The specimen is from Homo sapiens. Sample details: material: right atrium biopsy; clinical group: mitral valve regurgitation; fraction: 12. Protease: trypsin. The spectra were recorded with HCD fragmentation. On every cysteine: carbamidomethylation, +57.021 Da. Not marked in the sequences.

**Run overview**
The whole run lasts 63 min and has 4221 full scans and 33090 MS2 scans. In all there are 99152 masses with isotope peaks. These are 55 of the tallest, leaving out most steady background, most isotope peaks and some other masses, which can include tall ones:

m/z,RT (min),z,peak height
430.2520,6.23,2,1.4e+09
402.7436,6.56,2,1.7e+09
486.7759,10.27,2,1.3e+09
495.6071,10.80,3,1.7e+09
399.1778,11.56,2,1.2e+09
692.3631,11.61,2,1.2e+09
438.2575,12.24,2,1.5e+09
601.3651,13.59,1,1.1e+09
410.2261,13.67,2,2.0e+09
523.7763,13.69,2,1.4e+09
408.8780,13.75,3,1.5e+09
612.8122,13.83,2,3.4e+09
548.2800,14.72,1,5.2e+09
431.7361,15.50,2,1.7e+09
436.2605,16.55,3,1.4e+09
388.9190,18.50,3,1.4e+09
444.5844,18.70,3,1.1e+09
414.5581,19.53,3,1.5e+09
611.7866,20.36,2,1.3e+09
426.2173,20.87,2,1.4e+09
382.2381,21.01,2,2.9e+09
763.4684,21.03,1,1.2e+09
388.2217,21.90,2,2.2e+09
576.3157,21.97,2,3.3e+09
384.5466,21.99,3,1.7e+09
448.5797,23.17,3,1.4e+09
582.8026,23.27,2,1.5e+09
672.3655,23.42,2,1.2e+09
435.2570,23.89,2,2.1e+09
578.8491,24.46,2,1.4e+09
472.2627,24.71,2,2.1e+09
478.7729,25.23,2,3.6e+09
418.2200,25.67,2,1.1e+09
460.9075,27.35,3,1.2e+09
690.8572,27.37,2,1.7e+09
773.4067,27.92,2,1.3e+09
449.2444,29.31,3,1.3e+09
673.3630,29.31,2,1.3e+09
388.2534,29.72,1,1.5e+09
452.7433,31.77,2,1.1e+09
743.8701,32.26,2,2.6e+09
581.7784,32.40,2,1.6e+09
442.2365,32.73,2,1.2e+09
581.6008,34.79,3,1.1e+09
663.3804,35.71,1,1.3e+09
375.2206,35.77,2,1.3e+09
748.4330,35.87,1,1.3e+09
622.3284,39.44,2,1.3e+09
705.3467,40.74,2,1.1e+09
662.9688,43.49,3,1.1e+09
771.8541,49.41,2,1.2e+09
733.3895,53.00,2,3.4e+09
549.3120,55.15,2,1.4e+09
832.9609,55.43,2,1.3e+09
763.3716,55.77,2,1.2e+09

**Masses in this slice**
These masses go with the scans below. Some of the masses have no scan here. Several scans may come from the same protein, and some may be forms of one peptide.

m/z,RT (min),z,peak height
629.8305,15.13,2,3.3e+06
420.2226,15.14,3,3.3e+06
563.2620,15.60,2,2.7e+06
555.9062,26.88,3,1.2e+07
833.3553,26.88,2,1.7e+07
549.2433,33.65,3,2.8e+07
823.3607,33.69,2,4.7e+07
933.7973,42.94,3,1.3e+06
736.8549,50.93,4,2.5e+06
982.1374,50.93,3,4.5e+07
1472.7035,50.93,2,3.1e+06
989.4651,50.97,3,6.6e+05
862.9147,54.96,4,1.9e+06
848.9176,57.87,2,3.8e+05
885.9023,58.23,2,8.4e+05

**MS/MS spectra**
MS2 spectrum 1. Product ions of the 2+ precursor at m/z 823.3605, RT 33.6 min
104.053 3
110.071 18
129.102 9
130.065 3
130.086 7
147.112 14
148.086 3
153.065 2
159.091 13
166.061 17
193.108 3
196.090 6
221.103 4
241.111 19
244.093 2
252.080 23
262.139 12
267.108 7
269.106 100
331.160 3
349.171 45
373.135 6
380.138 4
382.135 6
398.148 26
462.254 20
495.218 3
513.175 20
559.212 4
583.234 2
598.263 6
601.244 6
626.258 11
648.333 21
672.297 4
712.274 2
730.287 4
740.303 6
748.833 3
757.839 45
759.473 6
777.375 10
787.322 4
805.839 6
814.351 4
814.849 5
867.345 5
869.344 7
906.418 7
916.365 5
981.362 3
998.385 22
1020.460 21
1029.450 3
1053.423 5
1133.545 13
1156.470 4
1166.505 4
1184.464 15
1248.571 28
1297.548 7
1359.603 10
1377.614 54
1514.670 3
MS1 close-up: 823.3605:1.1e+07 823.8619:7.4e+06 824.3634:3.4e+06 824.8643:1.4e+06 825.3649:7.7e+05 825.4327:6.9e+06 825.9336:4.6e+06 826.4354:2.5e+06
Match: MHEDINEEWISDK
ID confidence: 99%
Annotation:
147.11  y1
262.14  y2
349.17  y3
462.25  y4
648.33  y5
777.38  y6
906.42  y7
1020.46  y8
1133.55  y9
1248.57  y10
1377.61  y11
1514.67  y12
757.84  y12²⁺
269.11  b2
398.15  b3
513.18  b4
626.26  b5
740.30  b6
869.34  b7
998.39  b8
1184.46  b9
1297.55  b10
129.10  y1-H2O
130.09  y1-NH3
331.16  y3-H2O
1359.60  y11-H2O
748.83  y12-H2O²⁺
380.14  b3-H2O
981.36  b8-NH3
241.11  a2
598.26  a5
1156.47  a9
814.35  parent-H2O²⁺
814.85  parent-NH3²⁺
244.09  internal-NE
267.11  internal-HE
373.14  internal-NEE
382.14  internal-HED
495.22  internal-HEDI
559.21  internal-NEEW
104.05  immonium M
110.07  immonium H
159.09  immonium W

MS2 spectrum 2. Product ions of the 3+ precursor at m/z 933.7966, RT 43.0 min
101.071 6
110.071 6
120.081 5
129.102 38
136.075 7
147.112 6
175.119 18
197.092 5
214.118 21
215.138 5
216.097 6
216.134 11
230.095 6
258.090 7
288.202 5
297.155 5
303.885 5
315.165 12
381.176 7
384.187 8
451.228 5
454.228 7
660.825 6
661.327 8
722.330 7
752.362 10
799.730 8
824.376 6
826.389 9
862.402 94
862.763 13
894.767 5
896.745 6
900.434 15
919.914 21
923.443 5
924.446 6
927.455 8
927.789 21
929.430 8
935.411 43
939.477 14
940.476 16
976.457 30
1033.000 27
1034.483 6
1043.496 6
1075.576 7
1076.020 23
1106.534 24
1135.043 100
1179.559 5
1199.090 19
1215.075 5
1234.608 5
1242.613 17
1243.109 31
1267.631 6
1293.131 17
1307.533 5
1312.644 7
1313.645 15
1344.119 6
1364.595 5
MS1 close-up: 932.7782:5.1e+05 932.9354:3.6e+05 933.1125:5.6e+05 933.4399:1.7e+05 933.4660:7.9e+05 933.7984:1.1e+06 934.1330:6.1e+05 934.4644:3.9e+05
Match: VNTSKGFLIDGYPREVQQGEEFER with an M+1 precursor
ID confidence: 99%
Annotation:
175.12  y1
451.23  y3
752.36  y12²⁺
862.40  y14²⁺
919.91  y15²⁺
976.46  y16²⁺
1033.00  y17²⁺
1106.53  y18²⁺
1135.04  y19²⁺
1199.09  y20²⁺
1242.61  y21²⁺
1293.13  y22²⁺
900.43  y23³⁺
214.12  b2
315.17  b3
1075.58  b10
197.09  b2-NH3
297.16  b3-H2O
384.19  b4-H2O
927.46  parent-H2O³⁺
927.79  parent-NH3³⁺
216.10  internal-NT
216.13  internal-SK
101.07  immonium Q
120.08  immonium F
136.08  immonium Y
1243.11  y21²⁺+i

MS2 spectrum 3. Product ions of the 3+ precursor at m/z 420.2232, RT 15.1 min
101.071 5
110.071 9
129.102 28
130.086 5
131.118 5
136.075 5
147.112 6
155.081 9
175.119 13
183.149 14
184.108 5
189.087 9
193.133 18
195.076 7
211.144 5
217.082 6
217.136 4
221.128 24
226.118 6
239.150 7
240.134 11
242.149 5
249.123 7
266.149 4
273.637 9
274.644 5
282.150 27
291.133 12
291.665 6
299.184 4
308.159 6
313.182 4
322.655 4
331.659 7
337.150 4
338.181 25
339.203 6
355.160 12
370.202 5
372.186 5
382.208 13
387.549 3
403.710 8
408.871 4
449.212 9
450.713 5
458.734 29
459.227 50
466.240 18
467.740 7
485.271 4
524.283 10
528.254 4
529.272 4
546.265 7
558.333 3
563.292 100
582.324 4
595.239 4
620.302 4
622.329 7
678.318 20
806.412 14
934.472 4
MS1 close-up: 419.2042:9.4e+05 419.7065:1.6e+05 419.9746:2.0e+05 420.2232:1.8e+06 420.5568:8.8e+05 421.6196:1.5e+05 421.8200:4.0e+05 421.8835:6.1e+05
Match: NPLQKDPQYR
ID confidence: 99%
Annotation:
175.12  y1
338.18  y2
466.24  y3
563.29  y4
282.15  y4²⁺
678.32  y5
806.41  y6
403.71  y6²⁺
934.47  y7
467.74  y7²⁺
524.28  y8²⁺
382.21  y9³⁺
449.21  y3-NH3
546.27  y4-NH3
273.64  y4-NH3²⁺
458.73  y7-H2O²⁺
459.23  y7-NH3²⁺
195.08  b2-NH3
308.16  b3-NH3
184.11  a2
183.15  internal-PL-CO
211.14  internal-PL
226.12  internal-PQ
242.15  internal-LQ
339.20  internal-PLQ
372.19  internal-QKD
485.27  internal-LQKD
582.32  internal-PLQKD
101.07  immonium Q
136.08  immonium Y

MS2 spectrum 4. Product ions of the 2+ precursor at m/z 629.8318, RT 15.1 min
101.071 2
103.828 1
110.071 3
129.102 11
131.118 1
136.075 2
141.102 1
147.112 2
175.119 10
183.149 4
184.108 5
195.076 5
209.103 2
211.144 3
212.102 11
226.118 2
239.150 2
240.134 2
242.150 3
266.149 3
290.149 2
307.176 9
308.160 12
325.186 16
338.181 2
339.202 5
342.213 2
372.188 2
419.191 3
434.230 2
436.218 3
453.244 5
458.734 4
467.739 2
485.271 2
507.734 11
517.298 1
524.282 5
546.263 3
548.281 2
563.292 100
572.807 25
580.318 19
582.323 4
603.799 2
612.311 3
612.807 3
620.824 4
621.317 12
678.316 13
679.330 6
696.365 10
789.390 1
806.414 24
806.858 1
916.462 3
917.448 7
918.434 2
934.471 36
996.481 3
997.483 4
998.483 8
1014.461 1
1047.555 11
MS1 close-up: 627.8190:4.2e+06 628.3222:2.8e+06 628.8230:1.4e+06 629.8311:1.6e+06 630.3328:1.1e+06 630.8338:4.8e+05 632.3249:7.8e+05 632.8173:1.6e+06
Same neutral mass as scan 3, in a different charge state and at about the same time. Recurring here: scan 3's y1, y2, y4, y5, y6, y7, y7²⁺ and y8²⁺.
Match: NPLQKDPQYR
ID confidence: 99%
Annotation:
175.12  y1
338.18  y2
563.29  y4
678.32  y5
806.41  y6
934.47  y7
467.74  y7²⁺
1047.56  y8
524.28  y8²⁺
572.81  y9²⁺
212.10  b2
325.19  b3
453.24  b4
696.37  b6
546.26  y4-NH3
789.39  y6-NH3
916.46  y7-H2O
917.45  y7-NH3
458.73  y7-H2O²⁺
195.08  b2-NH3
307.18  b3-H2O
308.16  b3-NH3
436.22  b4-NH3
184.11  a2
620.82  parent-H2O²⁺
621.32  parent-NH3²⁺
183.15  internal-PL-CO
211.14  internal-PL
226.12  internal-PQ
242.15  internal-LQ
339.20  internal-PLQ
372.19  internal-QKD
485.27  internal-LQKD
582.32  internal-PLQKD
101.07  immonium Q
136.08  immonium Y

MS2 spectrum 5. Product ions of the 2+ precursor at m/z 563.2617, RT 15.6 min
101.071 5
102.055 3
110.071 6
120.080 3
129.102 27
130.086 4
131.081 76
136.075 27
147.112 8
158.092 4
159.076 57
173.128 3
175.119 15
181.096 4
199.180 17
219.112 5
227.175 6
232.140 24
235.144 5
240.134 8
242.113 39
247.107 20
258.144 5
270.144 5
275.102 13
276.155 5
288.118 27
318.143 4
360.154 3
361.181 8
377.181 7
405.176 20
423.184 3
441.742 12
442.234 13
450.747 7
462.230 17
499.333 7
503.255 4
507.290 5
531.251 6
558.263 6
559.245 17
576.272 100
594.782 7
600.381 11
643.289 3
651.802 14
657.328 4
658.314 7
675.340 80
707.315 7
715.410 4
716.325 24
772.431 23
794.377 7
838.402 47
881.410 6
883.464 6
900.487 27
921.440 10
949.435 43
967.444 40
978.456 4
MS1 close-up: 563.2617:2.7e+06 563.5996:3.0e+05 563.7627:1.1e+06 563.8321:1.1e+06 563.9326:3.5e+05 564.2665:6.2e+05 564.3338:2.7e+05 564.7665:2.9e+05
Match: SAT(fo)YVNTEGR
ID confidence: 90%
Annotation:
175.12  y1
232.14  y2
361.18  y3
462.23  y4
576.27  y5
675.34  y6
838.40  y7
967.44  y8
159.08  b2
288.12  b3
158.09  y1-NH3
558.26  y5-H2O
559.25  y5-NH3
657.33  y6-H2O
658.31  y6-NH3
949.44  y8-H2O
131.08  a2
377.18  internal-YVN
102.06  immonium E
136.08  immonium Y

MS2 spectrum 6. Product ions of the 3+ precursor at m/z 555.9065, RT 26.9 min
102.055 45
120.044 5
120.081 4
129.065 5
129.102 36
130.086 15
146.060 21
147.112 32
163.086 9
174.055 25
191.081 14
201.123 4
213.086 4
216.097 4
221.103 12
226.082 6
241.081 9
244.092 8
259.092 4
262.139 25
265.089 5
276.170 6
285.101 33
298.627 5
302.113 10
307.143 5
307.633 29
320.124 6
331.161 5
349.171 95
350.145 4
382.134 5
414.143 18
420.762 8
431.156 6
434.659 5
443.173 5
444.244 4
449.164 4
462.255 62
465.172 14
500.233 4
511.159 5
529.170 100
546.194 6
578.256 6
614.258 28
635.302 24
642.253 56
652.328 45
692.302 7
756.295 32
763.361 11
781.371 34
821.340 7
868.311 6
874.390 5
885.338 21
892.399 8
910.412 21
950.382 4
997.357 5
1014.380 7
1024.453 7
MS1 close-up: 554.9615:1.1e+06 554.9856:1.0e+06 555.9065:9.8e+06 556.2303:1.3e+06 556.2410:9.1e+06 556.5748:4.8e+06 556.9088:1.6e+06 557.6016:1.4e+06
Compared with scan 1, the neutral mass is about 19.99 Da heavier. The peaks in common include scan 1's y1, y2, y3 and y4.
Match: M(ox)HEDINEEW(kyn)ISDK
ID confidence: 90%
Annotation:
147.11  y1
262.14  y2
349.17  y3
462.26  y4
652.33  y5
781.37  y6
910.41  y7
1024.45  y8
285.10  b2
414.14  b3
529.17  b4
265.09  b4²⁺
642.25  b5
756.30  b6
885.34  b7
443.17  b7²⁺
1014.38  b8
129.10  y1-H2O
130.09  y1-NH3
331.16  y3-H2O
444.24  y4-H2O
635.30  y5-NH3
763.36  y6-H2O
892.40  y7-H2O
221.10  b2-CH4SO
350.15  b3-CH4SO
465.17  b4-CH4SO
511.16  b4-H2O
578.26  b5-CH4SO
692.30  b6-CH4SO
821.34  b7-CH4SO
868.31  b7-NH3
434.66  b7-NH3²⁺
950.38  b8-CH4SO
997.36  b8-NH3
614.26  a5
201.12  internal-IS
216.10  internal-NE-CO
226.08  internal-NE-H2O
241.08  internal-EE-H2O
244.09  internal-NE
259.09  internal-EE
302.11  internal-EW(kyn)-H2O
320.12  internal-EW(kyn)
382.13  internal-HED
431.16  internal-EEW(kyn)-H2O
449.16  internal-EEW(kyn)
102.06  immonium E

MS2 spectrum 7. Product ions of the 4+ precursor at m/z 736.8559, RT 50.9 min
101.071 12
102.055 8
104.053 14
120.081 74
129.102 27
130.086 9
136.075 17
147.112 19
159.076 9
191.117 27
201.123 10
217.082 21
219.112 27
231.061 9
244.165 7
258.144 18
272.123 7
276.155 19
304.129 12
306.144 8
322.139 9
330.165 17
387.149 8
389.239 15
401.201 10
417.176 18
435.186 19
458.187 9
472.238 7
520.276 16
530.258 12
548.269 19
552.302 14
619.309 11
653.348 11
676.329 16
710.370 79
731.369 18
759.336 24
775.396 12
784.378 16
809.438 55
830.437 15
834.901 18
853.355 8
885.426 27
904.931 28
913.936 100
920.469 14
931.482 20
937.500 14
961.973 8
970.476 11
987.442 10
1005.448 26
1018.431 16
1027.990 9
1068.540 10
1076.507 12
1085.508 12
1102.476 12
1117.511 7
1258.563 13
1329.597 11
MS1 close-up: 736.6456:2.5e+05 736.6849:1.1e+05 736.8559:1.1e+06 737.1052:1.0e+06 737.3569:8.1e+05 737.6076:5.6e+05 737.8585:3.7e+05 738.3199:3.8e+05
Match: FASEIAGVDDLGTTGRGNDMQVGTYIEK
ID confidence: 99%
Annotation:
147.11  y1
276.16  y2
389.24  y3
552.30  y4
653.35  y5
710.37  y6
809.44  y7
937.50  y8
1068.54  y9
784.38  y14²⁺
834.90  y15²⁺
885.43  y16²⁺
913.94  y17²⁺
970.48  y18²⁺
1027.99  y19²⁺
1085.51  y20²⁺
219.11  b2
306.14  b3
435.19  b4
548.27  b5
619.31  b6
676.33  b7
775.40  b8
1005.45  b10
129.10  y1-H2O
130.09  y1-NH3
258.14  y2-H2O
920.47  y8-NH3
904.93  y17-H2O²⁺
961.97  y18-NH3²⁺
1076.51  y20-H2O²⁺
417.18  b4-H2O
530.26  b5-H2O
987.44  b10-H2O
191.12  a2
520.28  a5
159.08  internal-AS
217.08  internal-SE
231.06  internal-DD
272.12  internal-GVD
304.13  internal-GTY-H2O
322.14  internal-GTY
330.17  internal-SEI
387.15  internal-GVDD
401.20  internal-ASEI
101.07  immonium Q
102.06  immonium E
104.05  immonium M
120.08  immonium F
136.08  immonium Y

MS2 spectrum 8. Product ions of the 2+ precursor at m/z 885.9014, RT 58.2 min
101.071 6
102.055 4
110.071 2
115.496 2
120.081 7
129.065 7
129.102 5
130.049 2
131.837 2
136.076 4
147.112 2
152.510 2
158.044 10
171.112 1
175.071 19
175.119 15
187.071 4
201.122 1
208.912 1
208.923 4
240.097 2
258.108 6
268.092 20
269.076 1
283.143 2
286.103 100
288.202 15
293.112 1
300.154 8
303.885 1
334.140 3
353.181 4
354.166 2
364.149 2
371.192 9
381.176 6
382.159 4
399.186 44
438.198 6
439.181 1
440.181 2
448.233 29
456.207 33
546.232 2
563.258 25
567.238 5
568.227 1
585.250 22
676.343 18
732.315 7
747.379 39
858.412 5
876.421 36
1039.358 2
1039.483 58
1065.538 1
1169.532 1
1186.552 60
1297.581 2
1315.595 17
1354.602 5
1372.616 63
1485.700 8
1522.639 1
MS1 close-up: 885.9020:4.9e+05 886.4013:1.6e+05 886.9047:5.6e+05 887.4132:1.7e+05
Match: (fo)-EQLGEFYEALDCLR
ID confidence: 85%
Annotation:
175.12  y1
288.20  y2
448.23  y3
563.26  y4
676.34  y5
747.38  y6
876.42  y7
1039.48  y8
1186.55  y9
1315.60  y10
1372.62  y11
1485.70  y12
158.04  b1
286.10  b2
399.19  b3
456.21  b4
585.25  b5
732.32  b6
546.23  y4-NH3
858.41  y7-H2O
1169.53  y9-NH3
1297.58  y10-H2O
1354.60  y11-H2O
268.09  b2-H2O
269.08  b2-NH3
381.18  b3-H2O
382.16  b3-NH3
438.20  b4-H2O
439.18  b4-NH3
567.24  b5-H2O
568.23  b5-NH3
130.05  a1
258.11  a2
371.19  a3
171.11  internal-LG
187.07  internal-GE
293.11  internal-YE
300.15  internal-LGE
334.14  internal-GEF
364.15  internal-YEA
440.18  internal-EFY
101.07  immonium Q
102.06  immonium E
120.08  immonium F
136.08  immonium Y

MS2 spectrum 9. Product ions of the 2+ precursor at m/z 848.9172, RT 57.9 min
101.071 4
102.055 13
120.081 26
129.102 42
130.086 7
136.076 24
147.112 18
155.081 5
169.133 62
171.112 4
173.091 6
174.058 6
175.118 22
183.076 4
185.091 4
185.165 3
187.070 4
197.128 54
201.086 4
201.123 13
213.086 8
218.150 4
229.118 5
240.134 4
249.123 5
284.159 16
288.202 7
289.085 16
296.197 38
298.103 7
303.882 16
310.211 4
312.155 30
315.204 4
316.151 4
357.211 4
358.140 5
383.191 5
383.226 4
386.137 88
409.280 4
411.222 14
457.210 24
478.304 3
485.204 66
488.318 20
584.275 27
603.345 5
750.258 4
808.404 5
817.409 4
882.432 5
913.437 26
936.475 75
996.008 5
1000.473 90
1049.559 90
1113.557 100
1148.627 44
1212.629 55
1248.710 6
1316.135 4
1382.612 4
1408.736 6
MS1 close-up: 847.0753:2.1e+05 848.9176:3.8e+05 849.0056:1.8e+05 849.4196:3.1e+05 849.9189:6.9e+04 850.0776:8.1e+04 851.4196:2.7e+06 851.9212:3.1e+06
Match: (ac)-MDPVVLSYM(ox)DSLLR
ID confidence: 99%
Annotation:
175.12  y1
288.20  y2
488.32  y4
603.35  y5
913.44  y7
1000.47  y8
1113.56  y9
1212.63  y10
1408.74  y12
174.06  b1
289.09  b2
386.14  b3
485.20  b4
584.28  b5
936.48  y8-CH4SO
1049.56  y9-CH4SO
1148.63  y10-CH4SO
358.14  a3
457.21  a4
169.13  internal-PV-CO
185.09  internal-DP-CO
197.13  internal-PV
201.12  internal-LS
213.09  internal-DP
296.20  internal-PVV
312.16  internal-DPV
316.15  internal-DSL
409.28  internal-PVVL
411.22  internal-DPVV
136.08  immonium Y

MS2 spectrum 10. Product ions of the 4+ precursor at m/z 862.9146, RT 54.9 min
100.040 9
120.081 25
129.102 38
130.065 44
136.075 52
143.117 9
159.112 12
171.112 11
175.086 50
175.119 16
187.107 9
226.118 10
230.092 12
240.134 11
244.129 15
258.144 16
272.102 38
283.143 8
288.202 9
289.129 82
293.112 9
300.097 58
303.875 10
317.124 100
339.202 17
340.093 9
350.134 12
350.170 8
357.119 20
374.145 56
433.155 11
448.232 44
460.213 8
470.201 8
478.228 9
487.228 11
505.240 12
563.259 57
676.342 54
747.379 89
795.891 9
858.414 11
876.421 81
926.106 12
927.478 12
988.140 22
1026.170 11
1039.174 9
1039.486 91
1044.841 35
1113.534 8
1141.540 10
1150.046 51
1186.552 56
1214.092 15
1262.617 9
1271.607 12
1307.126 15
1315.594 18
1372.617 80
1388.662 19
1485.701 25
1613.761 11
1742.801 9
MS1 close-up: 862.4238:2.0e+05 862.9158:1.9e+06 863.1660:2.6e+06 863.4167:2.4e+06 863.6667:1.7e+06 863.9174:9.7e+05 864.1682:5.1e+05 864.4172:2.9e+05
Against scan 8, the neutral mass is about 1677.84 Da heavier. Recurring here: scan 8's y5, y6, y7, y8, y9, y10, y11 and y12.
Match: NW(ox)GLSVYADKPETTKEQLGEFYEALDCLR
ID confidence: 75%
Annotation:
175.12  y1
288.20  y2
448.23  y3
563.26  y4
676.34  y5
747.38  y6
876.42  y7
1039.49  y8
1186.55  y9
1315.59  y10
1372.62  y11
1485.70  y12
1613.76  y13
1742.80  y14
1150.05  y19²⁺
1214.09  y20²⁺
1271.61  y21²⁺
1307.13  y22²⁺
1388.66  y23²⁺
926.11  y23³⁺
988.14  y25³⁺
1044.84  y27³⁺
317.12  b2
374.15  b3
487.23  b4
858.41  b22³⁺
1141.54  y19-NH3²⁺
300.10  b2-NH3
357.12  b3-NH3
470.20  b4-NH3
289.13  a2
143.12  internal-GL-CO
159.11  internal-SV-CO
171.11  internal-GL
187.11  internal-SV
240.13  internal-KE-H2O
244.13  internal-DK
258.14  internal-KE
293.11  internal-YE
350.13  internal-YAD
350.17  internal-SVY
478.23  internal-YADK
120.08  immonium F
136.08  immonium Y

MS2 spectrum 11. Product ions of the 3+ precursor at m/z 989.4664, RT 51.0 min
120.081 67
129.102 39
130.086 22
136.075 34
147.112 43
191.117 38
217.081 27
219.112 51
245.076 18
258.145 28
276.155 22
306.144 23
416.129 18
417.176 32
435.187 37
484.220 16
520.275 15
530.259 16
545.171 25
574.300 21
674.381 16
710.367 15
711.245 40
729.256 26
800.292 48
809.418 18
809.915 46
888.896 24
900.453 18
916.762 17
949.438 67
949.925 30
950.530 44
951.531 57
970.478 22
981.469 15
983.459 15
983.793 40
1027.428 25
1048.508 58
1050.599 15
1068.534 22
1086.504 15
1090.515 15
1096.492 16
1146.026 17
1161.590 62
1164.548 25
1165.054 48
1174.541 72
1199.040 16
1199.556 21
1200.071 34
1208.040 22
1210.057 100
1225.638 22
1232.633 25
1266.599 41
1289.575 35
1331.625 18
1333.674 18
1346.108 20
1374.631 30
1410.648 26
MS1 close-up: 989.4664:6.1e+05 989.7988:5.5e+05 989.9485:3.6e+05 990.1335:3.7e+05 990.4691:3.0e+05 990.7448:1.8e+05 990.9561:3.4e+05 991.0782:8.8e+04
Relative to scan 7, this peptide measures about 21.98 Da heavier. Recurring here: scan 7's b2, b3, b4, y1, y2, y6, y9 and y18²⁺. Shifted by that mass, divided by the ion's charge: that scan's b10 to 1027.43, y20²⁺ to 1096.49.
Match: FASEIAGVDDLGTTGRGNDMQVGTYIEK + a sodium ion in place of a proton (+21.982 Da) (site open)
ID confidence: 90%
Annotation:
147.11  y1
276.16  y2
710.37  y6
1068.53  y9
970.48  y18²⁺
1096.49  y20²⁺
1146.03  y21²⁺
1174.54  y22²⁺
1210.06  y23²⁺
1266.60  y24²⁺
1374.63  y26²⁺
916.76  y26³⁺
219.11  b2
306.14  b3
435.19  b4
1027.43  b10
949.93  b19²⁺
1208.04  b24²⁺
1289.58  b25²⁺
1346.11  b26²⁺
1410.65  b27²⁺
129.10  y1-H2O
130.09  y1-NH3
258.15  y2-H2O
417.18  b4-H2O
530.26  b5-H2O
1199.04  b24-H2O²⁺
191.12  a2
983.46  parent-H2O³⁺
983.79  parent-NH3³⁺
217.08  internal-SE
120.08  immonium F
136.08  immonium Y

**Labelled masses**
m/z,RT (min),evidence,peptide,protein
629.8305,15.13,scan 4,NPLQKDPQYR,PPP1R7
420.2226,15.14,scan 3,NPLQKDPQYR,PPP1R7
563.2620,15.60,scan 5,SAT(fo)YVNTEGR,NDUFS1
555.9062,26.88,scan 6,M(ox)HEDINEEW(kyn)ISDK,NDUFS1
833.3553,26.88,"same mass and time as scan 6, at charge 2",M(ox)HEDINEEW(kyn)ISDK,NDUFS1
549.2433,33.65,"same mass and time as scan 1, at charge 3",MHEDINEEWISDK,NDUFS1
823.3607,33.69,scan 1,MHEDINEEWISDK,NDUFS1
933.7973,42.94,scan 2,VNTSKGFLIDGYPREVQQGEEFER with an M+1 precursor,AK1
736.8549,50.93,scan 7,FASEIAGVDDLGTTGRGNDMQVGTYIEK,NDUFS1
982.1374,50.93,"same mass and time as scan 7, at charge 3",FASEIAGVDDLGTTGRGNDMQVGTYIEK,NDUFS1
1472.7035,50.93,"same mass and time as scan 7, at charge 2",FASEIAGVDDLGTTGRGNDMQVGTYIEK,NDUFS1
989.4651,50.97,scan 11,FASEIAGVDDLGTTGRGNDMQVGTYIEK + a sodium ion in place of a proton (+21.982 Da) (site open),NDUFS1
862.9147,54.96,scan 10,NW(ox)GLSVYADKPETTKEQLGEFYEALDCLR (uncertain),"ORM1, if the peptide is right"
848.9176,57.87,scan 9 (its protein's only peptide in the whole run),(ac)-MDPVVLSYM(ox)DSLLR,SENP8 (rests on one peptide)
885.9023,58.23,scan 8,(fo)-EQLGEFYEALDCLR,ORM1

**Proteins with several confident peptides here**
- Scans 1, 5, 6, 7 and 11: 3 peptides of NADH-ubiquinone oxidoreductase 75 kDa subunit, mitochondrial (NDUFS1, P28331). These scans cover residues 185-212, 277-289 and 593-602 of its 727 residues.